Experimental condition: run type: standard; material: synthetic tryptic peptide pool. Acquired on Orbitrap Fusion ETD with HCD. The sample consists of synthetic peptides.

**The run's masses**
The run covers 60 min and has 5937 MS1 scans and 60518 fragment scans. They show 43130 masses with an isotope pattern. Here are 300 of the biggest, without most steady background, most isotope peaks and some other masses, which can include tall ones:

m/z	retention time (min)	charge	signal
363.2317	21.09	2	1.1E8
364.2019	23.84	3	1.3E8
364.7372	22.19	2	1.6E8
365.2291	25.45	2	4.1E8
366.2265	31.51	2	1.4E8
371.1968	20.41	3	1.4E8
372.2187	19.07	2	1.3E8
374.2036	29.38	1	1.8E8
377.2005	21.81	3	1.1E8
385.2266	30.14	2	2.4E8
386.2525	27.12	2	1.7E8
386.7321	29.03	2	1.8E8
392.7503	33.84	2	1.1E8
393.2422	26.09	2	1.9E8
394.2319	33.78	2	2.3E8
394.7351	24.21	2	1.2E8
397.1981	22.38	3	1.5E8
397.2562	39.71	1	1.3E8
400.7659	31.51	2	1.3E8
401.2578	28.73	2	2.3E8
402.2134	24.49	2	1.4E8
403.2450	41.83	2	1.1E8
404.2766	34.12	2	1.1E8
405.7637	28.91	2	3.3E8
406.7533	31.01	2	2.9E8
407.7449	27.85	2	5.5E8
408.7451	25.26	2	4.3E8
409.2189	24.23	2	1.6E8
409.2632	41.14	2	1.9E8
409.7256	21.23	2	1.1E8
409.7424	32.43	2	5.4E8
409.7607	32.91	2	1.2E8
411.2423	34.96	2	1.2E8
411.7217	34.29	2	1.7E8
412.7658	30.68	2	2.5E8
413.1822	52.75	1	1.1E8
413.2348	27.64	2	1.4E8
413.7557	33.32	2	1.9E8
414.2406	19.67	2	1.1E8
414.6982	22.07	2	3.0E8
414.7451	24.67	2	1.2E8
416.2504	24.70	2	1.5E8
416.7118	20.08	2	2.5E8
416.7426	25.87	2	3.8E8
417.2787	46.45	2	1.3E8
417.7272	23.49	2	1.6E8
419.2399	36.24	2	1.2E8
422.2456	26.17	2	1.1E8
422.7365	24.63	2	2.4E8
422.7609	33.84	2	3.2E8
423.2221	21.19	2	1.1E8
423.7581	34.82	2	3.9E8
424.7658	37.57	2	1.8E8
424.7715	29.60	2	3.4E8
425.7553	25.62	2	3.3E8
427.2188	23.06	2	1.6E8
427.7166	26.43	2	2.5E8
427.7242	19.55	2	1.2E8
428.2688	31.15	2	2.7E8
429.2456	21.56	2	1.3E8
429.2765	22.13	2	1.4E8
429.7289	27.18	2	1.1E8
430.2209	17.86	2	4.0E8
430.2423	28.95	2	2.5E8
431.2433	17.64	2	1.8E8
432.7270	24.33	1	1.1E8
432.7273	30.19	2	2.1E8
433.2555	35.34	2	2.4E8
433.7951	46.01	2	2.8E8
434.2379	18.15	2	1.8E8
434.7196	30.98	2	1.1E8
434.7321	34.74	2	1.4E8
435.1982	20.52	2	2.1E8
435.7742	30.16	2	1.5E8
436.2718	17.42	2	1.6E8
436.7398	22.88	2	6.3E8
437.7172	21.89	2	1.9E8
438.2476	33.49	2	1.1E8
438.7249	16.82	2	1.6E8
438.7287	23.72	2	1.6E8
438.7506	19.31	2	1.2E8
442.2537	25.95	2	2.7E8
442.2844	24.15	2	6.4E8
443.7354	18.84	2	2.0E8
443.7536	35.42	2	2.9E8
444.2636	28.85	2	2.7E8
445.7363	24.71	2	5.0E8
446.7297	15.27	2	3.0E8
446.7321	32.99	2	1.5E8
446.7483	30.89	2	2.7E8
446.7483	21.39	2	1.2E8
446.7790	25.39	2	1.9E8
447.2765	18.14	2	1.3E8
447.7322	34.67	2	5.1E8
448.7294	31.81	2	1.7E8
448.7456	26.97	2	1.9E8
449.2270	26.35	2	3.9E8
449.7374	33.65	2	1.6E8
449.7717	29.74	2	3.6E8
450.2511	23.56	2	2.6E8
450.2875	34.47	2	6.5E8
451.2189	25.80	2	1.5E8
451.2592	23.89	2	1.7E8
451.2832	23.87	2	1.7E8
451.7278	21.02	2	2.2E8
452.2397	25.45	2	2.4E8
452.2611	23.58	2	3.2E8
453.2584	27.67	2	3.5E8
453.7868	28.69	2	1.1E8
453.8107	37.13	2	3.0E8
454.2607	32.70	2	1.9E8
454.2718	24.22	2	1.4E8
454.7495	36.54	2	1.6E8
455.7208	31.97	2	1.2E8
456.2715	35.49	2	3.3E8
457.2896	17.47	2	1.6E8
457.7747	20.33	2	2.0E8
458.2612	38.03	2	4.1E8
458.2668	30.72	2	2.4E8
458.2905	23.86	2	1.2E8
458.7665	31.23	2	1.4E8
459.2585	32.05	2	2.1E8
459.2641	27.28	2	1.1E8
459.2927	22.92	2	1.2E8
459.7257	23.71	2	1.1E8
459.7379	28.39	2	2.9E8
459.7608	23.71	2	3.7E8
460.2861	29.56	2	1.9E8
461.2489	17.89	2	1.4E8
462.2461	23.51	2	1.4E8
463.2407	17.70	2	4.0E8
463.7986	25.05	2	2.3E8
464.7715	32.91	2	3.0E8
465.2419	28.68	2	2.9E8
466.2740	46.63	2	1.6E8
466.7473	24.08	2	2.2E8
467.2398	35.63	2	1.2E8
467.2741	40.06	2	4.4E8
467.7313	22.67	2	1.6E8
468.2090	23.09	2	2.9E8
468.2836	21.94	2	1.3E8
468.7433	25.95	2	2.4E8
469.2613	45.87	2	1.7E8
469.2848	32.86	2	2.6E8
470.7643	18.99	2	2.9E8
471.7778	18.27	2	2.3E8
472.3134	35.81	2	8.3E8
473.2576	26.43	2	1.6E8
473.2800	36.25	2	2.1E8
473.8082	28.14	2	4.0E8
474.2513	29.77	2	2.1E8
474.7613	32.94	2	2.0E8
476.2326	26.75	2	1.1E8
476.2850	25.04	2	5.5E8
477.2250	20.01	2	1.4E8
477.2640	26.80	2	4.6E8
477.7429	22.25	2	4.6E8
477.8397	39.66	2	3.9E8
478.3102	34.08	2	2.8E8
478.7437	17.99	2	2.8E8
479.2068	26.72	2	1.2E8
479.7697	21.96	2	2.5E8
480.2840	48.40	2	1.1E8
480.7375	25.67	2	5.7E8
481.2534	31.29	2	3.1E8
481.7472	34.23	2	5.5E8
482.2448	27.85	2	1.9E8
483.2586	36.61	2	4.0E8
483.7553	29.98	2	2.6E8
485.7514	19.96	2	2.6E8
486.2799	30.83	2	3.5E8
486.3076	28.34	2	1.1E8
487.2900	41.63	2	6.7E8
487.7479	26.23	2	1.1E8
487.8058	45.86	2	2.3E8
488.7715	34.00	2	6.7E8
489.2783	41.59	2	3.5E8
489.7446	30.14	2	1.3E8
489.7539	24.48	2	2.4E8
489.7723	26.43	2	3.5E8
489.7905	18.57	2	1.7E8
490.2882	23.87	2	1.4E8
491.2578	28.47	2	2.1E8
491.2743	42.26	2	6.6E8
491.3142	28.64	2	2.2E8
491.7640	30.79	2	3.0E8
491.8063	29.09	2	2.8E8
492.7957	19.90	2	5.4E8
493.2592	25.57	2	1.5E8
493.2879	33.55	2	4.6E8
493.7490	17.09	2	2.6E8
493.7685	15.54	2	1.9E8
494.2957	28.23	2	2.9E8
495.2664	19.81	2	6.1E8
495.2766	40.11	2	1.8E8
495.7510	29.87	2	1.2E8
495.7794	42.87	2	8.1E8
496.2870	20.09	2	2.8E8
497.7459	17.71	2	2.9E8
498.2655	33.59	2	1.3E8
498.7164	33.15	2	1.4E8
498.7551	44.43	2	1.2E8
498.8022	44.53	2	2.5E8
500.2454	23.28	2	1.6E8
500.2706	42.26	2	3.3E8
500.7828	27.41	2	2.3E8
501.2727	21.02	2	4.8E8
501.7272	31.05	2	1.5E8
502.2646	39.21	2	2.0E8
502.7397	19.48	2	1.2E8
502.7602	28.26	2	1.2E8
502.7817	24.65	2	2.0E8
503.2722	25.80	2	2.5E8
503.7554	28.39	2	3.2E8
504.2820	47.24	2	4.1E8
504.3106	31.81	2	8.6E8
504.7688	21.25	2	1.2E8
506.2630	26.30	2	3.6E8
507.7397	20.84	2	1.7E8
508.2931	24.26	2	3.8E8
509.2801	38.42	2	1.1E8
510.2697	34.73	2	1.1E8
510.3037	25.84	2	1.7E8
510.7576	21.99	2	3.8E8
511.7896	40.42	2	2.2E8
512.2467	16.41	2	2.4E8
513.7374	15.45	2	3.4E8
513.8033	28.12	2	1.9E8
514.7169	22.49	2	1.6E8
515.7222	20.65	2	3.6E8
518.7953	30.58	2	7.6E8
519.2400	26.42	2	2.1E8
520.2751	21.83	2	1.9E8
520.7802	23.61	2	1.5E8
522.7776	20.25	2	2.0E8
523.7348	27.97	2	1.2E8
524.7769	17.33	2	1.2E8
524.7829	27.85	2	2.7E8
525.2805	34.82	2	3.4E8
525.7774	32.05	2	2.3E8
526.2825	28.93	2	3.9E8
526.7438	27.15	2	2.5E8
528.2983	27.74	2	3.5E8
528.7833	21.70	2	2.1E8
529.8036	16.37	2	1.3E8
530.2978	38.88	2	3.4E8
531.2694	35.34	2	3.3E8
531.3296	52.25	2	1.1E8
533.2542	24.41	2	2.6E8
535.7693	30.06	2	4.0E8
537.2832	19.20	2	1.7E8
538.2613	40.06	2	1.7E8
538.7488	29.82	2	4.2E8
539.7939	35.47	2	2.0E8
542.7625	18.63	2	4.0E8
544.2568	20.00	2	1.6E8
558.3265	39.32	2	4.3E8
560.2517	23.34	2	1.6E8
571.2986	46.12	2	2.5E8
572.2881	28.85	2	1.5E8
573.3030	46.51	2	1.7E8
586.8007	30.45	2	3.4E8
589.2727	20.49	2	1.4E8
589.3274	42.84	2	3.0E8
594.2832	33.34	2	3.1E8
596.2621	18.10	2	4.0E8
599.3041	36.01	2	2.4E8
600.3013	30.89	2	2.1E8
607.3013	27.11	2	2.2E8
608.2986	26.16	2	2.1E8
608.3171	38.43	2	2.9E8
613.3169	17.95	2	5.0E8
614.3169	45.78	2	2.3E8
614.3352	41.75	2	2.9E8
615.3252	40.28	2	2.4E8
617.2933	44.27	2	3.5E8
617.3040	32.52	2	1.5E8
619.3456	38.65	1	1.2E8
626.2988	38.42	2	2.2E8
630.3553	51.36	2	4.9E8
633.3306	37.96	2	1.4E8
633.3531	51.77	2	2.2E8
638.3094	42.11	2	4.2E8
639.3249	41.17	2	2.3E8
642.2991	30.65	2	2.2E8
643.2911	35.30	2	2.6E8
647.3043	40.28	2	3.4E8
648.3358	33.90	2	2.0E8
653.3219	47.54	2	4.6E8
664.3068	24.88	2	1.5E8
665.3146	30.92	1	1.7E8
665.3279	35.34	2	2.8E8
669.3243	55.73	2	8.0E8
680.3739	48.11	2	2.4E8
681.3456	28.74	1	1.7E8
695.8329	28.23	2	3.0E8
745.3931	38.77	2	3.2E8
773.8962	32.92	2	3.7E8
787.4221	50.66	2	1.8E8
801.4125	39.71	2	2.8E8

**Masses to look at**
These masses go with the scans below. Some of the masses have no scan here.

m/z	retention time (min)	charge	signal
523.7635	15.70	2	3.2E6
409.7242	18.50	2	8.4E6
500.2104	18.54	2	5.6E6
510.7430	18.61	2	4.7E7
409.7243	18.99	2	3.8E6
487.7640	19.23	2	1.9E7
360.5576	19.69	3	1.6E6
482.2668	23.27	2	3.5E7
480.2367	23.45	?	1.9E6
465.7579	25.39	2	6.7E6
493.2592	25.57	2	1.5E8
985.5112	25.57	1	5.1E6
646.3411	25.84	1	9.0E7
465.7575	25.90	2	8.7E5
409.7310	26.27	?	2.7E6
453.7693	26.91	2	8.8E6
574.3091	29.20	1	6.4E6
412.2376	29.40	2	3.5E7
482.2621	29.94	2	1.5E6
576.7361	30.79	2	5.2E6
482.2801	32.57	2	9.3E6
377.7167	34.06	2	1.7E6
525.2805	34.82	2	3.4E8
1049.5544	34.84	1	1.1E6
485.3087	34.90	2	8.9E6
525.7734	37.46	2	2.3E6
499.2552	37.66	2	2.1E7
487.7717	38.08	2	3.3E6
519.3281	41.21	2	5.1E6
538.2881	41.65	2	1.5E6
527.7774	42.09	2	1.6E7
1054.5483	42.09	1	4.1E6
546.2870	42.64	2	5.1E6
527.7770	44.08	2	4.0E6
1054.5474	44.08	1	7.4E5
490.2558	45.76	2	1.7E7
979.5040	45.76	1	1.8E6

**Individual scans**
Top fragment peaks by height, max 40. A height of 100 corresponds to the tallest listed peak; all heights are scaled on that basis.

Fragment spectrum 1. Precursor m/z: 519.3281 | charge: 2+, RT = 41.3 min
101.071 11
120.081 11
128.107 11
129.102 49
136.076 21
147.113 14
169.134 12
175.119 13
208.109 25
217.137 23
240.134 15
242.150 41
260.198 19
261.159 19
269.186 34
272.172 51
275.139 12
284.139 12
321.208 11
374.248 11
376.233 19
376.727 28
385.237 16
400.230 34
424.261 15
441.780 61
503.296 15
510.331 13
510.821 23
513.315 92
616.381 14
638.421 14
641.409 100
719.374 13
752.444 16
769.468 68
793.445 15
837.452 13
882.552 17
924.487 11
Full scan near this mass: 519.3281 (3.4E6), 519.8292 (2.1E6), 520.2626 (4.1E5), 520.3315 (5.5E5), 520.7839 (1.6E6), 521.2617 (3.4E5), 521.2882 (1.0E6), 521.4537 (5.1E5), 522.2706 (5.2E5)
Sequence: [Acetyl]-LLQKLQPR - fairly high, 85%
Fragment annotation: 101.07 [immonium Q]; 128.11 [a1]; 175.12 [y1]; 242.15 [internal LQ]; 269.19 [b2]; 272.17 [y2]; 321.21 [y5^2]; 376.73 [y6-NH3^2]; 385.24 [y6^2]; 400.23 [y3]; 441.78 [y7^2]; 513.32 [y4]; 638.42 [b5]; 641.41 [y5]; 752.44 [y6-NH3]; 769.47 [y6]; 882.55 [y7]

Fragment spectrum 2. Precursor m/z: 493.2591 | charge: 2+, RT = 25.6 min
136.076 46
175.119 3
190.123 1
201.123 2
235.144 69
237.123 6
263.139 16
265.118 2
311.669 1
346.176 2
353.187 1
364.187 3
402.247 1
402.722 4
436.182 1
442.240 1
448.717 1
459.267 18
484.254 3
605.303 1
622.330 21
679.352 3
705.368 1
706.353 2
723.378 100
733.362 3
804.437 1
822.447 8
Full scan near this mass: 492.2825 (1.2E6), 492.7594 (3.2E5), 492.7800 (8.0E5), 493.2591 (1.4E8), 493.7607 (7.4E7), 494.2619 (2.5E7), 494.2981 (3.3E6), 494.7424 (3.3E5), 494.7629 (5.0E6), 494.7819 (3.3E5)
Sequence: YVTYGNIR - high, 99%
Fragment annotation: 136.08 [immonium Y]; 175.12 [y1]; 201.12 [internal VT]; 235.14 [a2]; 237.12 [internal TY-CO]; 263.14 [b2]; 265.12 [internal TY]; 311.67 [y5^2]; 346.18 [b3-H2O]; 353.19 [y6-H2O^2]; 364.19 [b3]; 402.25 [y3]; 402.72 [y7-H2O^2]; 436.18 [internal TYGN]; 442.24 [y4-NH3]; 459.27 [y4]; 484.25 [precursor-H2O^2]; 605.30 [y5-NH3]; 622.33 [y5]; 705.37 [y6-H2O]; 706.35 [y6-NH3]; 723.38 [y6]; 804.44 [y7-H2O]; 822.45 [y7]

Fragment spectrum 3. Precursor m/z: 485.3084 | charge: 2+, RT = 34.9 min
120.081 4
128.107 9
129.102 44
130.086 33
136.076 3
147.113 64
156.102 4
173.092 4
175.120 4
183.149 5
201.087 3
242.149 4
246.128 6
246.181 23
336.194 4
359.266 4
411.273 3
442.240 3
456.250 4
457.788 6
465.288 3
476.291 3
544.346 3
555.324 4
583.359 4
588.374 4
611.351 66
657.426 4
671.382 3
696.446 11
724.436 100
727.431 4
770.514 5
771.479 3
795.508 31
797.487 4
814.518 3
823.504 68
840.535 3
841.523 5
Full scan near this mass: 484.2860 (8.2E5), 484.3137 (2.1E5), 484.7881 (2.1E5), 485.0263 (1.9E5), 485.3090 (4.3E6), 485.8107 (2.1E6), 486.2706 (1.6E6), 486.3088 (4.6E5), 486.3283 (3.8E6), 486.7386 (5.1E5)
Sequence: [Acetyl]-IVRAEIVK - fairly high, 90%
Fragment annotation: 128.11 [a1]; 129.10 [y1-H2O]; 130.09 [y1-NH3]; 147.11 [y1]; 156.10 [b1]; 173.09 [internal AE-CO]; 201.09 [internal AE]; 246.18 [y2]; 359.27 [y3]; 411.27 [b3]; 583.36 [a5]; 611.35 [b5]; 724.44 [b6]; 795.51 [a7]; 797.49 [y7-NH3]; 814.52 [y7]; 823.50 [b7]

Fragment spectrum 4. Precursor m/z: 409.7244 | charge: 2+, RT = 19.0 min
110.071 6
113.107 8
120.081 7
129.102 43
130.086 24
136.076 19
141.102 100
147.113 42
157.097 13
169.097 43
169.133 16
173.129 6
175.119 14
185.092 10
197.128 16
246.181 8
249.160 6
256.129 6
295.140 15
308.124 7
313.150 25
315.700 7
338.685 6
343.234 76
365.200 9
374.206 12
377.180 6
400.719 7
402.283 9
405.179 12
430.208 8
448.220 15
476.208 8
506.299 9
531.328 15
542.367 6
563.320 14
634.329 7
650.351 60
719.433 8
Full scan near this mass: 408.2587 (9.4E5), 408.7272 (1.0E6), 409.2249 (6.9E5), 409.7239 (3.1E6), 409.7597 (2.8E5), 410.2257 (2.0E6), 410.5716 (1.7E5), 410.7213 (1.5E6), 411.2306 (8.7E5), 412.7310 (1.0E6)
Sequence: [Delta:H(2)C(2)]-AASGYPVK - fairly high, 90%
Fragment annotation: 129.10 [y1-H2O]; 130.09 [y1-NH3]; 136.08 [immonium Y]; 141.10 [a2]; 147.11 [y1]; 169.10 [b2]; 169.13 [internal PV-CO]; 197.13 [internal PV]; 246.18 [y2]; 256.13 [b3]; 295.14 [b4-H2O]; 308.12 [internal SGY]; 313.15 [b4]; 343.23 [y3]; 400.72 [precursor-H2O^2]; 405.18 [internal SGYP]; 506.30 [y4]; 563.32 [y5]; 650.35 [y6]

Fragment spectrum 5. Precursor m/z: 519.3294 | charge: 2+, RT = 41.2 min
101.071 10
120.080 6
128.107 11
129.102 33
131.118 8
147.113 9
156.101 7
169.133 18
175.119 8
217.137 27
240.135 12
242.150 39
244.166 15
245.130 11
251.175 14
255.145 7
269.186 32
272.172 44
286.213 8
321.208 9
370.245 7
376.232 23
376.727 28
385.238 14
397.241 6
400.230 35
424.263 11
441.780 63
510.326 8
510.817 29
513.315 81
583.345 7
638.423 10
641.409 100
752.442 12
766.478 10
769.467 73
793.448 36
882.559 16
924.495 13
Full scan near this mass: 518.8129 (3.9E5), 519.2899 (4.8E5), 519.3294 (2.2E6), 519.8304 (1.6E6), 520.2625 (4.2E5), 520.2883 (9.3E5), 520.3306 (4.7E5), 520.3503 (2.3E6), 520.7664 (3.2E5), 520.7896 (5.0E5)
Same precursor as scan 1 and at about the same time. Recurring here: scan 1's y3, y4, y5, y5^2, y6, y6^2, y7 and y7^2.
Sequence: [Acetyl]-LLQKLQPR - fairly high, 85%
Fragment annotation: 101.07 [immonium Q]; 128.11 [a1]; 156.10 [b1]; 175.12 [y1]; 242.15 [internal LQ]; 251.18 [b2-H2O]; 255.15 [y2-NH3]; 269.19 [b2]; 272.17 [y2]; 321.21 [y5^2]; 370.25 [internal LQK]; 376.73 [y6-NH3^2]; 385.24 [y6^2]; 397.24 [b3]; 400.23 [y3]; 441.78 [y7^2]; 510.33 [precursor-H2O^2]; 510.82 [precursor-NH3^2]; 513.32 [y4]; 638.42 [b5]; 641.41 [y5]; 752.44 [y6-NH3]; 766.48 [b6]; 769.47 [y6]; 882.56 [y7]

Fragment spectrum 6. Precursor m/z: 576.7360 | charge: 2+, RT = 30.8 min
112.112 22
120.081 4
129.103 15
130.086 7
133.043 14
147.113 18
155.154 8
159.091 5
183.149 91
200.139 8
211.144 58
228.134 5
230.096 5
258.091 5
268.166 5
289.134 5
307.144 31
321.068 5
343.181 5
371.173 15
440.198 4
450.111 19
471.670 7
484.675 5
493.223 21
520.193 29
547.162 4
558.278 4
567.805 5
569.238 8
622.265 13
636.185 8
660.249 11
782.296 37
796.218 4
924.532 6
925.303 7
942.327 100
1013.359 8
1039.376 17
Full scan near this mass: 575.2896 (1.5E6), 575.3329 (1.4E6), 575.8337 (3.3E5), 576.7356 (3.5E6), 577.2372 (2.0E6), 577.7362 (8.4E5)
Sequence: [Delta:H(2)C(2)]-LAC[Carbamidomethyl]C[Carbamidomethyl]EWC[Carbamidomethyl]K - medium, 65%
Fragment annotation: 112.11 [a1]; 129.10 [y1-H2O]; 130.09 [y1-NH3]; 133.04 [immonium C(cam)]; 147.11 [y1]; 159.09 [immonium W]; 183.15 [a2]; 211.14 [b2]; 289.13 [y2-H2O]; 307.14 [y2]; 321.07 [internal C[Carbamidomethyl]C[Carbamidomethyl]]; 343.18 [a3]; 371.17 [b3]; 450.11 [internal C[Carbamidomethyl]C[Carbamidomethyl]E]; 471.67 [y6^2]; 493.22 [y3]; 622.27 [y4]; 660.25 [b5]; 782.30 [y5]; 925.30 [y6-NH3]; 942.33 [y6]; 1013.36 [y7]

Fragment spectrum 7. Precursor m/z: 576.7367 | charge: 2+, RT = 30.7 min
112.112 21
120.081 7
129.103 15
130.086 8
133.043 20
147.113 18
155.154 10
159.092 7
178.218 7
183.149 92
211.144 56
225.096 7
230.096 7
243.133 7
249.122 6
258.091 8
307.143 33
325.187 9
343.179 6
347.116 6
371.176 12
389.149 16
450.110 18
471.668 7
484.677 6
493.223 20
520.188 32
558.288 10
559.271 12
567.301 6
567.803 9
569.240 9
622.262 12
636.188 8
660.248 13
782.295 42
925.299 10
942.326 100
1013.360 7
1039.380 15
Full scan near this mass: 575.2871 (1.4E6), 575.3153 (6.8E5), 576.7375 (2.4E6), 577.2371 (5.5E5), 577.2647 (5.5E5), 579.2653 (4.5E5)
Sequence: [Delta:H(2)C(2)]-LAC[Carbamidomethyl]C[Carbamidomethyl]EWC[Carbamidomethyl]K - medium, 75%
Fragment annotation: 112.11 [a1]; 129.10 [y1-H2O]; 130.09 [y1-NH3]; 133.04 [immonium C(cam)]; 147.11 [y1]; 159.09 [immonium W]; 183.15 [a2]; 211.14 [b2]; 307.14 [y2]; 343.18 [a3]; 347.12 [internal WC[Carbamidomethyl]]; 371.18 [b3]; 450.11 [internal C[Carbamidomethyl]C[Carbamidomethyl]E]; 471.67 [y6^2]; 493.22 [y3]; 622.26 [y4]; 636.19 [internal C[Carbamidomethyl]C[Carbamidomethyl]EW]; 660.25 [b5]; 782.30 [y5]; 925.30 [y6-NH3]; 942.33 [y6]; 1013.36 [y7]

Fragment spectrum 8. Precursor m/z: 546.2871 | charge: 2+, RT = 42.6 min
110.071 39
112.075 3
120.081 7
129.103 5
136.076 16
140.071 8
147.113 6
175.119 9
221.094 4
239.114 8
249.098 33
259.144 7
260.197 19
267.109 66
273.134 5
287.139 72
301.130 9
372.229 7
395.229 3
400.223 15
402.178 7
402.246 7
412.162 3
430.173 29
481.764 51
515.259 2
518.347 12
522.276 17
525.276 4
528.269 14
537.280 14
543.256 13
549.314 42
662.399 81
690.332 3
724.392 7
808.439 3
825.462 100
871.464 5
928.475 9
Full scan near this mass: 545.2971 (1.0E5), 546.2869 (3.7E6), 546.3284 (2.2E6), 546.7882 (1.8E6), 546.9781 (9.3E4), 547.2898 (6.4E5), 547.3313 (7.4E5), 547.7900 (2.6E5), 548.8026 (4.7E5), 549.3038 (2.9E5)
Sequence: [Acetyl]-SHYLFNLR - fairly high, 85%
Fragment annotation: 110.07 [immonium H]; 120.08 [immonium F]; 136.08 [immonium Y]; 175.12 [y1]; 239.11 [a2]; 249.10 [b2-H2O]; 267.11 [b2]; 273.13 [internal HY-CO]; 301.13 [internal HY]; 402.18 [a3]; 402.25 [y3]; 412.16 [b3-H2O]; 430.17 [b3]; 481.76 [y7^2]; 515.26 [a4]; 537.28 [precursor-H2O^2]; 543.26 [b4]; 549.31 [y4]; 662.40 [y5]; 690.33 [b5]; 808.44 [y6-NH3]; 825.46 [y6]

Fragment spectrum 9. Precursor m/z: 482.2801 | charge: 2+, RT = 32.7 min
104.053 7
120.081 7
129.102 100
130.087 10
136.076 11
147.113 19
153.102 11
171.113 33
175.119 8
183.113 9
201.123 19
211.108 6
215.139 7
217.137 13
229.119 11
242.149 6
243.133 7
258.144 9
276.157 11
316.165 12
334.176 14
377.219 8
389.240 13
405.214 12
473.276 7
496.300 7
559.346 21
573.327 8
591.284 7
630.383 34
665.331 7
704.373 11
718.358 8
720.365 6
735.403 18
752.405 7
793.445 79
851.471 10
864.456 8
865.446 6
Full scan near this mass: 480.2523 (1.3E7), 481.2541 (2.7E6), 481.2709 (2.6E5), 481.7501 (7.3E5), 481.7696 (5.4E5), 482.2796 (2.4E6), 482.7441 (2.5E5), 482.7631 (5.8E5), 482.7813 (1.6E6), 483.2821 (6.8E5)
Sequence: [Acetyl]-KYAGLLEK - fairly high, 90%
Fragment annotation: 129.10 [y1-H2O]; 130.09 [y1-NH3]; 136.08 [immonium Y]; 147.11 [y1]; 171.11 [b1]; 215.14 [internal LE-CO]; 242.15 [internal AGL]; 243.13 [internal LE]; 258.14 [y2-H2O]; 276.16 [y2]; 316.17 [b2-H2O]; 334.18 [b2]; 377.22 [a3]; 389.24 [y3]; 405.21 [b3]; 473.28 [precursor-H2O^2]; 559.35 [y5]; 630.38 [y6]; 793.45 [y7]

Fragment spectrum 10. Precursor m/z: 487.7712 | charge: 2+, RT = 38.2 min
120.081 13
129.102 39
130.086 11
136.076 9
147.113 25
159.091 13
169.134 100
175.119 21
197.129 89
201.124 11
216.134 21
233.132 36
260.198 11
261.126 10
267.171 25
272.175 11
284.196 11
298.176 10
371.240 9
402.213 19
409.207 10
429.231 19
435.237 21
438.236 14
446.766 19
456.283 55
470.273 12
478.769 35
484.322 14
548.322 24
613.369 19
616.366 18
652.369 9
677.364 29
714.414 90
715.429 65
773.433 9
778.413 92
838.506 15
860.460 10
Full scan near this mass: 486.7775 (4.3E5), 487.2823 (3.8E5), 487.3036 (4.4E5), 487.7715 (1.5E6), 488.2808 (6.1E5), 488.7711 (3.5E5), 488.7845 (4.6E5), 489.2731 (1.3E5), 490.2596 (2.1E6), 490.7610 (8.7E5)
Sequence: [Delta:H(2)C(2)]-VATELIM[Oxidation]R - medium, 80%
Fragment annotation: 169.13 [a2]; 175.12 [y1]; 197.13 [b2]; 298.18 [b3]; 371.24 [y3-CH4SO]; 409.21 [b4-H2O]; 435.24 [y3]; 478.77 [precursor-H2O^2]; 484.32 [y4-CH4SO]; 548.32 [y4]; 613.37 [y5-CH4SO]; 677.36 [y5]; 714.41 [y6-CH4SO]; 778.41 [y6]

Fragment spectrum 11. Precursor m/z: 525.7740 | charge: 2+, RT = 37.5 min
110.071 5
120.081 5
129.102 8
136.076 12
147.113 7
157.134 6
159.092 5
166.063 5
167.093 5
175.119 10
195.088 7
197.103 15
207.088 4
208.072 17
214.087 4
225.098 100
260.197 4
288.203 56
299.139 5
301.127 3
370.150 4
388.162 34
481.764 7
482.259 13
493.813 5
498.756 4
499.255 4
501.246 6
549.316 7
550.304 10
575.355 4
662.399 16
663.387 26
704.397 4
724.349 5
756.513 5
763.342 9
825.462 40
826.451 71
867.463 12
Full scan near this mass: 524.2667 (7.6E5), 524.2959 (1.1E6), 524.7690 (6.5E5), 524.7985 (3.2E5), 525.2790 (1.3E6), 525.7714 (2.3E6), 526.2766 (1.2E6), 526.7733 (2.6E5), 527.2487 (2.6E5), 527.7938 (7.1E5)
Sequence: SHYLFN[Deamidated]LR - high, 99%
Fragment annotation: 110.07 [immonium H]; 120.08 [immonium F]; 136.08 [immonium Y]; 175.12 [y1]; 197.10 [a2]; 207.09 [b2-H2O]; 225.10 [b2]; 288.20 [y2]; 301.13 [internal HY]; 370.15 [b3-H2O]; 388.16 [b3]; 482.26 [y7^2]; 501.25 [b4]; 550.30 [y4]; 663.39 [y5]; 763.34 [b6]; 826.45 [y6]

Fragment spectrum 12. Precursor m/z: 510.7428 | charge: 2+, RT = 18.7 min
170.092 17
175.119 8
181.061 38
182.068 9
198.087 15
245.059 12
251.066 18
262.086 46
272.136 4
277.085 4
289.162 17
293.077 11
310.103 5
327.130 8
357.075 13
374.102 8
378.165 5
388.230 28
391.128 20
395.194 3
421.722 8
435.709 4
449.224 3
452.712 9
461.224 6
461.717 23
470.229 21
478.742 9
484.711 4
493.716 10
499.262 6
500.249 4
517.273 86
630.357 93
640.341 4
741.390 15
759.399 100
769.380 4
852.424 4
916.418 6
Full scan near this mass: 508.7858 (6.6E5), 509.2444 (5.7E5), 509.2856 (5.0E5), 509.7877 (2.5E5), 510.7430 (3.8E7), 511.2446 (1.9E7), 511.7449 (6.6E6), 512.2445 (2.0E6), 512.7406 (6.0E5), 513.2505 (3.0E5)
Sequence: NM[Oxidation]EIEVNR - high, 99%
Fragment annotation: 175.12 [y1]; 198.09 [b2-CH4SO]; 245.06 [b2-NH3]; 262.09 [b2]; 272.14 [y2-NH3]; 277.09 [internal M[Oxidation]E]; 289.16 [y2]; 327.13 [b3-CH4SO]; 374.10 [b3-NH3]; 388.23 [y3]; 391.13 [b3]; 478.74 [precursor-CH4SO^2]; 499.26 [y4-H2O]; 500.25 [y4-NH3]; 517.27 [y4]; 630.36 [y5]; 741.39 [y6-H2O]; 759.40 [y6]

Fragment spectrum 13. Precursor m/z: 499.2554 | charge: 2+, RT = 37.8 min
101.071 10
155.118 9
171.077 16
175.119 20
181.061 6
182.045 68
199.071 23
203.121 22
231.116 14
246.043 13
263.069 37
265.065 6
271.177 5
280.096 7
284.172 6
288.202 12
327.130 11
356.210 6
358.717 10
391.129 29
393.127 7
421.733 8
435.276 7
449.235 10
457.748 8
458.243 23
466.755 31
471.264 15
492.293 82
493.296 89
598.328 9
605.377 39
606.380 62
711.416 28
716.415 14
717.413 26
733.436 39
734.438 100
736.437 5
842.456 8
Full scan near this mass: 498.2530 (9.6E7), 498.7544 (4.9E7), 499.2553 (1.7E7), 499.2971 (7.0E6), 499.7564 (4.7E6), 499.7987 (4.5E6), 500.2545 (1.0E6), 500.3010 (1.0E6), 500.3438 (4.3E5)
Sequence: DM[Oxidation]QLGFLR at M+2 - high, 99%
Fragment annotation: 101.07 [immonium Q]; 175.12 [y1]; 199.07 [b2-CH4SO]; 263.07 [b2]; 271.18 [y2-NH3]; 288.20 [y2]; 327.13 [b3-CH4SO]; 391.13 [b3]; 435.28 [y3]; 492.29 [y4]; 605.38 [y5]; 606.38 [y5 iso1]; 716.42 [y6-NH3]; 717.41 [y6-NH3 iso1]; 733.44 [y6]; 734.44 [y6 iso1]

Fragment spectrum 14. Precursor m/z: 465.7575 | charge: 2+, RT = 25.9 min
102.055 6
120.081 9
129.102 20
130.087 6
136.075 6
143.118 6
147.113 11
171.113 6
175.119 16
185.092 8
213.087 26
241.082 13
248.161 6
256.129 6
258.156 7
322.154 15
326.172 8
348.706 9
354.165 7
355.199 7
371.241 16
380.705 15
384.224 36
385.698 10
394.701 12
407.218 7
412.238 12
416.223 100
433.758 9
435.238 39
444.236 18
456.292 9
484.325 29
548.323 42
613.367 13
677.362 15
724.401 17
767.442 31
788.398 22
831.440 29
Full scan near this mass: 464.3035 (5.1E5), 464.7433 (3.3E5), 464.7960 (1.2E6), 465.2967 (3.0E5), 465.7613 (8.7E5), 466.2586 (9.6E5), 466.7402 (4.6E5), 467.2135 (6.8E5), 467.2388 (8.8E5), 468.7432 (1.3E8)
Sequence: VAT[Dehydrated]ELIM[Oxidation]R - fairly high, 90%
Fragment annotation: 102.06 [immonium E]; 143.12 [a2]; 171.11 [b2]; 175.12 [y1]; 185.09 [internal T[Dehydrated]E-CO]; 213.09 [internal T[Dehydrated]E]; 258.16 [y2-CH4SO]; 322.15 [y2]; 326.17 [internal T[Dehydrated]EL]; 348.71 [y6-CH4SO^2]; 371.24 [y3-CH4SO]; 380.71 [y6^2]; 384.22 [y7-CH4SO^2]; 407.22 [y7-H2O^2]; 416.22 [y7^2]; 433.76 [precursor-CH4SO^2]; 435.24 [y3]; 484.33 [y4-CH4SO]; 548.32 [y4]; 613.37 [y5-CH4SO]; 677.36 [y5]; 767.44 [y7-CH4SO]; 831.44 [y7]

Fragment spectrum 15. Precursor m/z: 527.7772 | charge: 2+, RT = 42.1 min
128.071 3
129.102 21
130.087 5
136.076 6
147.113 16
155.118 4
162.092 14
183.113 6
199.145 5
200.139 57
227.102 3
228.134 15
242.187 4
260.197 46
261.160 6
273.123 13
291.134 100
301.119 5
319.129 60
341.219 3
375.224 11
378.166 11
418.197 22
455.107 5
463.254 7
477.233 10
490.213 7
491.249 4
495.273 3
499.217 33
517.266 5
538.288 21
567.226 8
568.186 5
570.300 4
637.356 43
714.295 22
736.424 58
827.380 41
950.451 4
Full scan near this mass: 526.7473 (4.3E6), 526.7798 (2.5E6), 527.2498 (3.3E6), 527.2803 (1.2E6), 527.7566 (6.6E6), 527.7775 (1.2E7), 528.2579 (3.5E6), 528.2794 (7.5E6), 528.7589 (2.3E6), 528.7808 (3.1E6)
Sequence: [Delta:H(2)C(2)]-EYVVYDLK - fairly high, 85%
Fragment annotation: 128.07 [a1]; 129.10 [y1-H2O]; 130.09 [y1-NH3]; 136.08 [immonium Y]; 147.11 [y1]; 199.15 [internal VV]; 242.19 [y2-H2O]; 260.20 [y2]; 291.13 [a2]; 301.12 [b2-H2O]; 319.13 [b2]; 375.22 [y3]; 378.17 [internal VYD]; 418.20 [b3]; 477.23 [internal VVYD]; 491.25 [internal VYDL]; 517.27 [b4]; 538.29 [y4]; 637.36 [y5]; 736.42 [y6]

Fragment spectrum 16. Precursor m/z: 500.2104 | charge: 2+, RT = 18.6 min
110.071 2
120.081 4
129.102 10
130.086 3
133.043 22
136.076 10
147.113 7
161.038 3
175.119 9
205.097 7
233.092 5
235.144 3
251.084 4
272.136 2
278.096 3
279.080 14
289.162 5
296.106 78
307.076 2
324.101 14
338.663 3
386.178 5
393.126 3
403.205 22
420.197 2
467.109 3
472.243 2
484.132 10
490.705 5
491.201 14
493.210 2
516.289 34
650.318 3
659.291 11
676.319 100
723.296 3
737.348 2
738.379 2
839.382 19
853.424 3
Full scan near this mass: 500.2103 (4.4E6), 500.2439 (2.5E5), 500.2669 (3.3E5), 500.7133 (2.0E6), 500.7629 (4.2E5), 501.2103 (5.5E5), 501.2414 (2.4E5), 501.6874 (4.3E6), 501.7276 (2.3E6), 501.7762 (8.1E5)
Sequence: C[Carbamidomethyl]YC[Carbamidomethyl]LNNR - high, 99%
Fragment annotation: 133.04 [a1]; 136.08 [immonium Y]; 175.12 [y1]; 272.14 [y2-NH3]; 289.16 [y2]; 296.11 [a2]; 324.10 [b2]; 338.66 [y5^2]; 386.18 [y3-NH3]; 403.21 [y3]; 420.20 [y6^2]; 484.13 [b3]; 491.20 [precursor-H2O^2]; 516.29 [y4]; 659.29 [y5-NH3]; 676.32 [y5]; 839.38 [y6]

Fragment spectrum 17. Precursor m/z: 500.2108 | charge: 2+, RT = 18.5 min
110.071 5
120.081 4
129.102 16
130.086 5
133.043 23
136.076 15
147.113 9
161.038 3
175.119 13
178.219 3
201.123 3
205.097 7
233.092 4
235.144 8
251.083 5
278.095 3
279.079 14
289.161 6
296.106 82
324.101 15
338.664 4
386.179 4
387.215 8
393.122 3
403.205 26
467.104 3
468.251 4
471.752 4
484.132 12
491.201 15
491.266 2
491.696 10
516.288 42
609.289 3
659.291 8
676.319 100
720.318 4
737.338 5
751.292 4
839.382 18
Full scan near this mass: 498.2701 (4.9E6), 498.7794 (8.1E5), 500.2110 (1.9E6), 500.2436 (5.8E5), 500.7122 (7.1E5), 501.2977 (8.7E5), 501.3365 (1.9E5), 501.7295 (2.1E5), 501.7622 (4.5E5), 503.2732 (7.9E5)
Same precursor as scan 16 and at about the same time. The peaks in common include scan 16's b3, y1, y2, y3, y4, y5, y5^2 and y6.
Sequence: C[Carbamidomethyl]YC[Carbamidomethyl]LNNR - high, 99%
Fragment annotation: 133.04 [a1]; 136.08 [immonium Y]; 175.12 [y1]; 289.16 [y2]; 296.11 [a2]; 324.10 [b2]; 338.66 [y5^2]; 386.18 [y3-NH3]; 403.21 [y3]; 484.13 [b3]; 491.20 [precursor-H2O^2]; 491.70 [precursor-NH3^2]; 516.29 [y4]; 659.29 [y5-NH3]; 676.32 [y5]; 839.38 [y6]

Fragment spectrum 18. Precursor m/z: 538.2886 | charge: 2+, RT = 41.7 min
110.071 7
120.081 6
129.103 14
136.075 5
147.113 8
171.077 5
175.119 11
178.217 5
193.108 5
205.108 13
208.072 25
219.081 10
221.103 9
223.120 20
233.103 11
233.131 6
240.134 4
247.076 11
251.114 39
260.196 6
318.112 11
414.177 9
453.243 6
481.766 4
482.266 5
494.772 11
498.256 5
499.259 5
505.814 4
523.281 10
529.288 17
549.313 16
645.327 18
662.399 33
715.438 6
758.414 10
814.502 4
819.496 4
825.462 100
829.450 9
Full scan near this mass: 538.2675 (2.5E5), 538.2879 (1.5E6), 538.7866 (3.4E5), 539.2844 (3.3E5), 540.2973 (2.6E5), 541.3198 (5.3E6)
Against scan 8, the neutral mass is about 16.00 Da lighter. Shared peaks include that scan's y1, y4, y5, y6 and y7^2. Moved by the same mass: scan 8's b2 to 251.11, b3 to 414.18.
Sequence: [Delta:H(2)C(2)]-SHYLFNLR - medium, 75%
Fragment annotation: 110.07 [immonium H]; 120.08 [immonium F]; 136.08 [immonium Y]; 175.12 [y1]; 223.12 [a2]; 233.10 [b2-H2O]; 251.11 [b2]; 414.18 [b3]; 481.77 [y7^2]; 482.27 [y7^2 iso1]; 529.29 [precursor-H2O^2]; 549.31 [y4]; 662.40 [y5]; 825.46 [y6]

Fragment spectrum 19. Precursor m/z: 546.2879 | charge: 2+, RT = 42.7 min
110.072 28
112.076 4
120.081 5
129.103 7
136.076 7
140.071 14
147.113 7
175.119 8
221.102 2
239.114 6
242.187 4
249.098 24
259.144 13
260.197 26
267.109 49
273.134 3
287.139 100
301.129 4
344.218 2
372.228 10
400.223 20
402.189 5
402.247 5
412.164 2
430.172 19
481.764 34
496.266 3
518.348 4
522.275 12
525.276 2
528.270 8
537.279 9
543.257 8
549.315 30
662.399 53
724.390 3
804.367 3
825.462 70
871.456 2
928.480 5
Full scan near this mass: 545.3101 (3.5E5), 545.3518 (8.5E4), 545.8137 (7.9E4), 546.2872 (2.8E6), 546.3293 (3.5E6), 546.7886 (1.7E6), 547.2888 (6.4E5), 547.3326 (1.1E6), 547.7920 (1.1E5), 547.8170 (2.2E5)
Same precursor as scan 8 and at about the same time. Shared peaks include that scan's b3, b4, y1, y3, y4, y5, y6 and y7^2.
Sequence: [Acetyl]-SHYLFNLR - fairly high, 85%
Fragment annotation: 110.07 [immonium H]; 120.08 [immonium F]; 136.08 [immonium Y]; 175.12 [y1]; 239.11 [a2]; 249.10 [b2-H2O]; 267.11 [b2]; 273.13 [internal HY-CO]; 301.13 [internal HY]; 402.25 [y3]; 412.16 [b3-H2O]; 430.17 [b3]; 481.76 [y7^2]; 537.28 [precursor-H2O^2]; 543.26 [b4]; 549.32 [y4]; 662.40 [y5]; 804.37 [b6]; 825.46 [y6]

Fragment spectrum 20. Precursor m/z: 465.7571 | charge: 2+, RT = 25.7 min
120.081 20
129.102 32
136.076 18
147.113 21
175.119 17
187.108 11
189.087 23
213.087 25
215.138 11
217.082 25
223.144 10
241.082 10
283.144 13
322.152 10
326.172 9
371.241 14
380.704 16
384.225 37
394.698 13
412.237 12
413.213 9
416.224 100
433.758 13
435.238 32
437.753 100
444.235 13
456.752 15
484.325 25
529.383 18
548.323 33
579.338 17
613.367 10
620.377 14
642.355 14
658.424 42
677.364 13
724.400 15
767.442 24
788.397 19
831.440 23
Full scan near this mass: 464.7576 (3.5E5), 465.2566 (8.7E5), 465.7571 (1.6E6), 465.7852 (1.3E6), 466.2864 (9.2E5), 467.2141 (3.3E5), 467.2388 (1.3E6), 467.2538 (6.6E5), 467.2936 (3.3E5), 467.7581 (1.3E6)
Same precursor as scan 14 and at about the same time. Shared peaks include scan 14's y1, y2, y3, y4, y5, y6^2, y7 and y7^2.
Sequence: VAT[Dehydrated]ELIM[Oxidation]R - fairly high, 85%
Fragment annotation: 175.12 [y1]; 322.15 [y2]; 326.17 [internal T[Dehydrated]EL]; 371.24 [y3-CH4SO]; 380.70 [y6^2]; 384.23 [y7-CH4SO^2]; 416.22 [y7^2]; 433.76 [precursor-CH4SO^2]; 435.24 [y3]; 456.75 [precursor-H2O^2]; 484.33 [y4-CH4SO]; 548.32 [y4]; 613.37 [y5-CH4SO]; 677.36 [y5]; 767.44 [y7-CH4SO]; 831.44 [y7]

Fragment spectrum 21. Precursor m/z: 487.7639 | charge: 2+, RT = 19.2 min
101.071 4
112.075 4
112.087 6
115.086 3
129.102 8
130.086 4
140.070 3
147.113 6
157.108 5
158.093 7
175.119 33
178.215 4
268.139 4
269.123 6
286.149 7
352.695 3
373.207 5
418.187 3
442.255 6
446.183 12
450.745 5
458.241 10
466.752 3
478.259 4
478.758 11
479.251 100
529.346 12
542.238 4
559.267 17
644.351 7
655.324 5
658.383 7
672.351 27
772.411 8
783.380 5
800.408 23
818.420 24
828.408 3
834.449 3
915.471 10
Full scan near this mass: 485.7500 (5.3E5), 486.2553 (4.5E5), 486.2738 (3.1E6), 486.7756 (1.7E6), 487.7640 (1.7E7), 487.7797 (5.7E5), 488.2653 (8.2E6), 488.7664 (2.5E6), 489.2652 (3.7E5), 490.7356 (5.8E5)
Sequence: RC[Carbamidomethyl]ELLQR - high, 99%
Fragment annotation: 101.07 [immonium Q]; 112.09 [immonium R-NH3]; 157.11 [y1-H2O]; 158.09 [y1-NH3]; 175.12 [y1]; 286.15 [y2-NH3]; 418.19 [a3]; 446.18 [b3]; 478.76 [precursor-H2O^2]; 479.25 [precursor-NH3^2]; 529.35 [y4]; 542.24 [b4-NH3]; 559.27 [b4]; 644.35 [a5]; 655.32 [b5-NH3]; 658.38 [y5]; 672.35 [b5]; 772.41 [a6]; 783.38 [b6-NH3]; 800.41 [b6]; 818.42 [y6]

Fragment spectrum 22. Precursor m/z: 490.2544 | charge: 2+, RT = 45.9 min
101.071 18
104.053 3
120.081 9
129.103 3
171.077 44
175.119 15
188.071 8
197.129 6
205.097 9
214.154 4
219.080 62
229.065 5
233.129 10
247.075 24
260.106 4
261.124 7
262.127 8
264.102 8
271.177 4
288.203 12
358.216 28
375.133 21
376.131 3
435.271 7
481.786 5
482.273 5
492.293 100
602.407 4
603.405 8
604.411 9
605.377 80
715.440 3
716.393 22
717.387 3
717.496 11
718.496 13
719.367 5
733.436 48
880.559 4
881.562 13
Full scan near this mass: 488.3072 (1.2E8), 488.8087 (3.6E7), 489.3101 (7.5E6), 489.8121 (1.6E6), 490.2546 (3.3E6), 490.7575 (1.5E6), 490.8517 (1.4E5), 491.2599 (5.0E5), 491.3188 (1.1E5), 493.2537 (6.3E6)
Sequence: DMQLGFLR - high, 99%
Fragment annotation: 101.07 [immonium Q]; 104.05 [immonium M]; 120.08 [immonium F]; 175.12 [y1]; 205.10 [internal GF]; 219.08 [a2]; 229.07 [b2-H2O]; 247.08 [b2]; 260.11 [internal MQ]; 271.18 [y2-NH3]; 288.20 [y2]; 375.13 [b3]; 435.27 [y3]; 492.29 [y4]; 605.38 [y5]; 733.44 [y6]

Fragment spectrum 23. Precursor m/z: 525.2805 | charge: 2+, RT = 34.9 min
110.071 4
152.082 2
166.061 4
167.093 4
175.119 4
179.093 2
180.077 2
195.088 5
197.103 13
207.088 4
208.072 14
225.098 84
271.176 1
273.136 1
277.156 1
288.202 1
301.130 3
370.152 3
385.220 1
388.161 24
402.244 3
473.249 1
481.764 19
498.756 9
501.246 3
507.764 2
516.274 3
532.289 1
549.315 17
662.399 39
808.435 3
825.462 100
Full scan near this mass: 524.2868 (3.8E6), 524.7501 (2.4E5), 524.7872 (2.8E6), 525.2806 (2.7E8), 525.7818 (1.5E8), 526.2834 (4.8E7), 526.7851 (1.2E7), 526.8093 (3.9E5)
Against scan 11, this peptide measures about 0.99 Da lighter. Recurring here: that scan's b2, b3, b4, y1 and y2. Moved by the same mass, divided by the ion's charge: scan 11's y4 to 549.32, y5 to 662.40, y6 to 825.46, y7^2 to 481.76.
Sequence: SHYLFNLR - high, 99%
Fragment annotation: 110.07 [immonium H]; 175.12 [y1]; 197.10 [a2]; 207.09 [b2-H2O]; 225.10 [b2]; 271.18 [y2-NH3]; 273.14 [internal HY-CO]; 277.16 [internal YL]; 288.20 [y2]; 301.13 [internal HY]; 370.15 [b3-H2O]; 385.22 [y3-NH3]; 388.16 [b3]; 402.24 [y3]; 473.25 [y7-NH3^2]; 481.76 [y7^2]; 501.25 [b4]; 516.27 [precursor-H2O^2]; 532.29 [y4-NH3]; 549.32 [y4]; 662.40 [y5]; 808.44 [y6-NH3]; 825.46 [y6]

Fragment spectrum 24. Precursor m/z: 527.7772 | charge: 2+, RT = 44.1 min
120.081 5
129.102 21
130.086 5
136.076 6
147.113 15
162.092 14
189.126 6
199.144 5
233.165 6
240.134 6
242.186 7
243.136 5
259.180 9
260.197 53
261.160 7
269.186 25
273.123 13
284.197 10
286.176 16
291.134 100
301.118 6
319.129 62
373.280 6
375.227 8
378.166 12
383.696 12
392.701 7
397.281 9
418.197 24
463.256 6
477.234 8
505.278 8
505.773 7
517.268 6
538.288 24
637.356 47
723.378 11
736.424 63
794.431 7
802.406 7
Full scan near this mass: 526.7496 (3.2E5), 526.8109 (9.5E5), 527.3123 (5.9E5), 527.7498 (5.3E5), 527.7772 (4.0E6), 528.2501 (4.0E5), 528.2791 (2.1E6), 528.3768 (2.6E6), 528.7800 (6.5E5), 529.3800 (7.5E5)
Same precursor as scan 15, but 2 min later. The peaks in common include that scan's b3, b4, y1, y2, y3, y4, y5 and y6.
Sequence: [Delta:H(2)C(2)]-EYVVYDLK - fairly high, 85%
Fragment annotation: 129.10 [y1-H2O]; 130.09 [y1-NH3]; 136.08 [immonium Y]; 147.11 [y1]; 199.14 [internal VV]; 242.19 [y2-H2O]; 260.20 [y2]; 291.13 [a2]; 301.12 [b2-H2O]; 319.13 [b2]; 375.23 [y3]; 378.17 [internal VYD]; 418.20 [b3]; 477.23 [internal VVYD]; 517.27 [b4]; 538.29 [y4]; 637.36 [y5]; 736.42 [y6]

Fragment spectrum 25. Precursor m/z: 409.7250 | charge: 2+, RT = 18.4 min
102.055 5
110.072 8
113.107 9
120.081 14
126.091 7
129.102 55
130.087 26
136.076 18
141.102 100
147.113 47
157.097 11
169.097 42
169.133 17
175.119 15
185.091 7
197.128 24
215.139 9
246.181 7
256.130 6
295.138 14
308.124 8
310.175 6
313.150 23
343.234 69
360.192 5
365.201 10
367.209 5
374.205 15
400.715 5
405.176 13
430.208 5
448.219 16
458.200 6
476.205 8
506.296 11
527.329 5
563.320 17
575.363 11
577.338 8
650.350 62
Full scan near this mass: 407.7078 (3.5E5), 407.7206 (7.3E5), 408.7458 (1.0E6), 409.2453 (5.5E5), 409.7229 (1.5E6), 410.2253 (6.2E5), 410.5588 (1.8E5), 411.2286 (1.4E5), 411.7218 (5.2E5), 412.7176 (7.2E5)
The same precursor as scan 4. Recurring here: that scan's b3, b4, y1, y2, y3, y4, y5 and y6.
Sequence: [Delta:H(2)C(2)]-AASGYPVK - fairly high, 90%
Fragment annotation: 129.10 [y1-H2O]; 130.09 [y1-NH3]; 136.08 [immonium Y]; 141.10 [a2]; 147.11 [y1]; 169.10 [b2]; 169.13 [internal PV-CO]; 197.13 [internal PV]; 246.18 [y2]; 256.13 [b3]; 295.14 [b4-H2O]; 308.12 [internal SGY]; 313.15 [b4]; 343.23 [y3]; 360.19 [internal YPV]; 400.72 [precursor-H2O^2]; 405.18 [internal SGYP]; 458.20 [b5-H2O]; 506.30 [y4]; 563.32 [y5]; 650.35 [y6]

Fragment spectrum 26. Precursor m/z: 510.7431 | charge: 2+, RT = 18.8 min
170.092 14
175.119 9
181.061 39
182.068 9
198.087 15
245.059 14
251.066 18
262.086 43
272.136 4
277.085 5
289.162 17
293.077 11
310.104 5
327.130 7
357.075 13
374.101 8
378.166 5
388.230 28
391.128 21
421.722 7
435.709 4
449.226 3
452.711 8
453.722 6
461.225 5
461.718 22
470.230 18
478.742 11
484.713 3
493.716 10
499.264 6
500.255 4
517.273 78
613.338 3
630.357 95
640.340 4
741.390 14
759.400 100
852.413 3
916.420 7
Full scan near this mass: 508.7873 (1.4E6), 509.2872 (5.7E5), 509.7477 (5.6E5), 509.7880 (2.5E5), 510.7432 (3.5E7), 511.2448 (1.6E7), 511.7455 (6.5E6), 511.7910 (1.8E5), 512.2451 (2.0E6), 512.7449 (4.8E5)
Same precursor as scan 12 and at about the same time. The peaks in common include scan 12's b2, b3, y1, y2, y3, y4, y5 and y6.
Sequence: NM[Oxidation]EIEVNR - high, 99%
Fragment annotation: 175.12 [y1]; 198.09 [b2-CH4SO]; 245.06 [b2-NH3]; 262.09 [b2]; 272.14 [y2-NH3]; 277.09 [internal M[Oxidation]E]; 289.16 [y2]; 327.13 [b3-CH4SO]; 374.10 [b3-NH3]; 388.23 [y3]; 391.13 [b3]; 421.72 [y7-CH4SO^2]; 453.72 [y7^2]; 478.74 [precursor-CH4SO^2]; 499.26 [y4-H2O]; 517.27 [y4]; 630.36 [y5]; 741.39 [y6-H2O]; 759.40 [y6]

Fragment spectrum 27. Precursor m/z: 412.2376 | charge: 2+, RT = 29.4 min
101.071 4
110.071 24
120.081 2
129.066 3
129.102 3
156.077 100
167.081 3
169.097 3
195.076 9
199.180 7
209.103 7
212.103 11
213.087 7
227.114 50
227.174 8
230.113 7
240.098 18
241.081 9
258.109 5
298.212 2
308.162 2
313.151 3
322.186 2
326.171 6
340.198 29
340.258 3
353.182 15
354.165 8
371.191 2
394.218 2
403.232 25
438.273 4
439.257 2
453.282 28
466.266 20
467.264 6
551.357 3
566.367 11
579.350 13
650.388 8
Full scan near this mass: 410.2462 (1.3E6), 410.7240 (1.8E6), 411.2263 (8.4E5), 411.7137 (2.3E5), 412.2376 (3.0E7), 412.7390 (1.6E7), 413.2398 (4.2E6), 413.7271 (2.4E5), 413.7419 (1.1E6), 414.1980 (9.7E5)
Sequence: QEILLAH - high, 99%
Fragment annotation: 101.07 [a1]; 110.07 [immonium H]; 156.08 [y1]; 199.18 [internal IL-CO]; 209.10 [y2-H2O]; 227.11 [y2]; 227.17 [internal IL]; 230.11 [a2]; 240.10 [b2-H2O]; 241.08 [b2-NH3]; 258.11 [b2]; 298.21 [internal LLA]; 322.19 [y3-H2O]; 340.20 [y3]; 340.26 [internal ILL]; 353.18 [b3-H2O]; 354.17 [b3-NH3]; 371.19 [b3]; 403.23 [precursor-H2O^2]; 453.28 [y4]; 466.27 [b4-H2O]; 566.37 [y5]; 579.35 [b5-H2O]; 650.39 [b6-H2O]

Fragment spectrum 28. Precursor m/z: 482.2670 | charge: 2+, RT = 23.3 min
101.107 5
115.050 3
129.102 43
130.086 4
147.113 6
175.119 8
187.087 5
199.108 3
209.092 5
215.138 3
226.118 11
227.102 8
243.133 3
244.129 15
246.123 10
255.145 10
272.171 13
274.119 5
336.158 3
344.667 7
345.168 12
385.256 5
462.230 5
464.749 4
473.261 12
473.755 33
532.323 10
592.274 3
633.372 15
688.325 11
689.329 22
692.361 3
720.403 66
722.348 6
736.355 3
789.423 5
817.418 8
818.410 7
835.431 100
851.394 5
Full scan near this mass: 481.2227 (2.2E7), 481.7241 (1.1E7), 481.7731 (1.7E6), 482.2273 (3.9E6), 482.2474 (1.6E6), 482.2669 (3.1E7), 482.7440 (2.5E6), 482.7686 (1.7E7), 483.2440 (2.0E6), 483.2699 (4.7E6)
Sequence: KN[Deamidated]STFIPR - high, 99%
Fragment annotation: 101.11 [a1]; 175.12 [y1]; 226.12 [b2-H2O]; 227.10 [b2-NH3]; 244.13 [b2]; 255.15 [y2-NH3]; 272.17 [y2]; 336.16 [internal STF]; 385.26 [y3]; 473.26 [precursor-H2O^2]; 473.76 [precursor-NH3^2]; 532.32 [y4]; 633.37 [y5]; 692.36 [b6]; 720.40 [y6]; 817.42 [y7-H2O]; 818.41 [y7-NH3]; 835.43 [y7]

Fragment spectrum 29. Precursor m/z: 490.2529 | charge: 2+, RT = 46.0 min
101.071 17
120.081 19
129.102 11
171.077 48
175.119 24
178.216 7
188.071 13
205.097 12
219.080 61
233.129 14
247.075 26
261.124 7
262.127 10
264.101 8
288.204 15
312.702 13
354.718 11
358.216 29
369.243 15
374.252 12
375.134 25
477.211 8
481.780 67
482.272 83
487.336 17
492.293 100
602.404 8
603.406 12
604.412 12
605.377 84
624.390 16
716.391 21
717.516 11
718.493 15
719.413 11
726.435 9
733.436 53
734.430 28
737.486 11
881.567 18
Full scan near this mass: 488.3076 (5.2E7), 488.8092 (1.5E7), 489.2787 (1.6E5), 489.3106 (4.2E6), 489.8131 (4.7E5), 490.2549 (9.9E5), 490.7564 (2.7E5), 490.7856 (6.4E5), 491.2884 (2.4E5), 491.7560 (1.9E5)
The same precursor as scan 22 and at about the same time. Recurring here: that scan's b2, b3, y1, y2, y4, y5 and y6.
Sequence: DMQLGFLR - fairly high, 90%
Fragment annotation: 101.07 [immonium Q]; 120.08 [immonium F]; 175.12 [y1]; 205.10 [internal GF]; 219.08 [a2]; 247.08 [b2]; 288.20 [y2]; 375.13 [b3]; 492.29 [y4]; 605.38 [y5]; 733.44 [y6]

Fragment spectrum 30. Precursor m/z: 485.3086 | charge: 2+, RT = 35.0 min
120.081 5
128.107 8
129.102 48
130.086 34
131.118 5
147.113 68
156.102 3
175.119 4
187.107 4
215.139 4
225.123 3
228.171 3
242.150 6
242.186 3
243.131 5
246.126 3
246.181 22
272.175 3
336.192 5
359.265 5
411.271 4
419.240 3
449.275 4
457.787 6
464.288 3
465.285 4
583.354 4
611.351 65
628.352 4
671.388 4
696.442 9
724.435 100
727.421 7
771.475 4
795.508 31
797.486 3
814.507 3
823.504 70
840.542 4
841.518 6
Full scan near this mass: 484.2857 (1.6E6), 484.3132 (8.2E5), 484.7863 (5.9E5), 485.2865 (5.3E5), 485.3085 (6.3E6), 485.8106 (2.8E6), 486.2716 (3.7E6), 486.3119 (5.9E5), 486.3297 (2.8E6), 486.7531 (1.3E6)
Same precursor as scan 3 and at about the same time. The peaks in common include that scan's b3, b5, b6, b7, y1, y2, y3 and y7.
Sequence: [Acetyl]-IVRAEIVK - fairly high, 90%
Fragment annotation: 128.11 [a1]; 129.10 [y1-H2O]; 130.09 [y1-NH3]; 147.11 [y1]; 156.10 [b1]; 228.17 [y2-H2O]; 246.18 [y2]; 359.27 [y3]; 411.27 [b3]; 465.29 [b4-NH3]; 583.35 [a5]; 611.35 [b5]; 696.44 [a6]; 724.44 [b6]; 795.51 [a7]; 797.49 [y7-NH3]; 814.51 [y7]; 823.50 [b7]

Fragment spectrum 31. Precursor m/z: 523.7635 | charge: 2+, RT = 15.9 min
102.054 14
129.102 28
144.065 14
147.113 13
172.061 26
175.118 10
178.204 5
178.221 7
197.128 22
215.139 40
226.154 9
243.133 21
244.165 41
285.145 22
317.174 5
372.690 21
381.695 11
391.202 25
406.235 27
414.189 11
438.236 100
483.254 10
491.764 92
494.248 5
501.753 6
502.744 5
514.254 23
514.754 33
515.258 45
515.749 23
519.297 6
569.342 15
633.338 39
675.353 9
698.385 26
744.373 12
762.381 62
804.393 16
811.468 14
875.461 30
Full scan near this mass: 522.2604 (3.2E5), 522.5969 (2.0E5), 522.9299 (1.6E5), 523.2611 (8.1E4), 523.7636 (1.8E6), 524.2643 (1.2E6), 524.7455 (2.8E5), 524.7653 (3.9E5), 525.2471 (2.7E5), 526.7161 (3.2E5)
Sequence: [Acetyl]-EIENKM[Oxidation]PK - fairly high, 90%
Fragment annotation: 102.05 [immonium E]; 129.10 [y1-H2O]; 144.07 [a1]; 147.11 [y1]; 172.06 [b1]; 215.14 [internal IE-CO]; 226.15 [y2-H2O]; 243.13 [internal IE]; 244.17 [y2]; 285.15 [b2]; 317.17 [y5^2]; 372.69 [y6-H2O^2]; 381.70 [y6^2]; 391.20 [y3]; 406.24 [y7-CH4SO^2]; 414.19 [b3]; 438.24 [y7^2]; 491.76 [precursor-CH4SO^2]; 514.75 [precursor-H2O^2]; 515.26 [precursor-NH3^2]; 519.30 [y4]; 569.34 [y5-CH4SO]; 633.34 [y5]; 698.39 [y6-CH4SO]; 744.37 [y6-H2O]; 762.38 [y6]; 811.47 [y7-CH4SO]; 875.46 [y7]

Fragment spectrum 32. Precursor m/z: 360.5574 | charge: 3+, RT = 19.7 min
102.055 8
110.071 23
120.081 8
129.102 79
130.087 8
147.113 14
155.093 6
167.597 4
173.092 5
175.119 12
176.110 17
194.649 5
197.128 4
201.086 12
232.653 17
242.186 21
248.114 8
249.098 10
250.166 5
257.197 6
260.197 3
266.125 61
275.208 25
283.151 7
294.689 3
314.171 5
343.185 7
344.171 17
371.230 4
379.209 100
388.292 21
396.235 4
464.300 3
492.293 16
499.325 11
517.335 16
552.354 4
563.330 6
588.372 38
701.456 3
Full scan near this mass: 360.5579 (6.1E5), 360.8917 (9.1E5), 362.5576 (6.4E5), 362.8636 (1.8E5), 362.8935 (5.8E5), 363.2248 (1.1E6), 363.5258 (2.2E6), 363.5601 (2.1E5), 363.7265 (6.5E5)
Sequence: QLHIAEKLK - medium, 70%; alternatively QHLIAEKLK - very low, 30%
These differ by one swap of neighbours.
Fragment annotation (top candidate): 102.06 [immonium E]; 110.07 [immonium H]; 129.10 [y1-H2O]; 130.09 [y1-NH3]; 147.11 [y1]; 173.09 [internal AE-CO]; 194.65 [y3^2]; 201.09 [internal AE]; 242.19 [y2-H2O]; 250.17 [y4-H2O^2]; 260.20 [y2]; 294.69 [y5^2]; 314.17 [internal IAE]; 371.23 [internal EKL]; 379.21 [b3]; 388.29 [y3]; 464.30 [a4]; 492.29 [b4]; 499.33 [y4-H2O]; 517.34 [y4]; 563.33 [b5]; 588.37 [y5]; 701.46 [y6]

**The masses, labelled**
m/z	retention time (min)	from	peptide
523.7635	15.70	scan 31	[Acetyl]-EIENKM[Oxidation]PK
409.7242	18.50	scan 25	[Delta:H(2)C(2)]-AASGYPVK
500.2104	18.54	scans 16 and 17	C[Carbamidomethyl]YC[Carbamidomethyl]LNNR
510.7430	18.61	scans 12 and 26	NM[Oxidation]EIEVNR
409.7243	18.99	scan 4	[Delta:H(2)C(2)]-AASGYPVK
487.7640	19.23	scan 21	RC[Carbamidomethyl]ELLQR
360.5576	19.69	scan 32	QLHIAEKLK (uncertain)
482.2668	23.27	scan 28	KN[Deamidated]STFIPR
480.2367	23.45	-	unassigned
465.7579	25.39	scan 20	VAT[Dehydrated]ELIM[Oxidation]R
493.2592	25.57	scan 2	YVTYGNIR
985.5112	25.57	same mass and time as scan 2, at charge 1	YVTYGNIR
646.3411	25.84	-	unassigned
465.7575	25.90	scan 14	VAT[Dehydrated]ELIM[Oxidation]R
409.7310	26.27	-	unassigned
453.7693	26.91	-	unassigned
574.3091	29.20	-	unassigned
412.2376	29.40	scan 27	QEILLAH
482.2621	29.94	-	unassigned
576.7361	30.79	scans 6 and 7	[Delta:H(2)C(2)]-LAC[Carbamidomethyl]C[Carbamidomethyl]EWC[Carbamidomethyl]K (uncertain)
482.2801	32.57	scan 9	[Acetyl]-KYAGLLEK
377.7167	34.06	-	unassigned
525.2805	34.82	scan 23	SHYLFNLR
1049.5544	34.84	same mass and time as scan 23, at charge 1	SHYLFNLR
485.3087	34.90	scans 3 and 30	[Acetyl]-IVRAEIVK
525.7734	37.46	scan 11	SHYLFN[Deamidated]LR
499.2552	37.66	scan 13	DM[Oxidation]QLGFLR at M+2
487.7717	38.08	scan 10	[Delta:H(2)C(2)]-VATELIM[Oxidation]R (uncertain)
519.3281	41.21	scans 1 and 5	[Acetyl]-LLQKLQPR
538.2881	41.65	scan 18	[Delta:H(2)C(2)]-SHYLFNLR (uncertain)
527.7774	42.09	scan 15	[Delta:H(2)C(2)]-EYVVYDLK
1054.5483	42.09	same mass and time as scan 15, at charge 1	[Delta:H(2)C(2)]-EYVVYDLK
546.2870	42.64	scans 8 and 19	[Acetyl]-SHYLFNLR
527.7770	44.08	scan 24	[Delta:H(2)C(2)]-EYVVYDLK
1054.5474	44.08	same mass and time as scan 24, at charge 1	[Delta:H(2)C(2)]-EYVVYDLK
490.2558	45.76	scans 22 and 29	DMQLGFLR
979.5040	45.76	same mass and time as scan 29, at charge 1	DMQLGFLR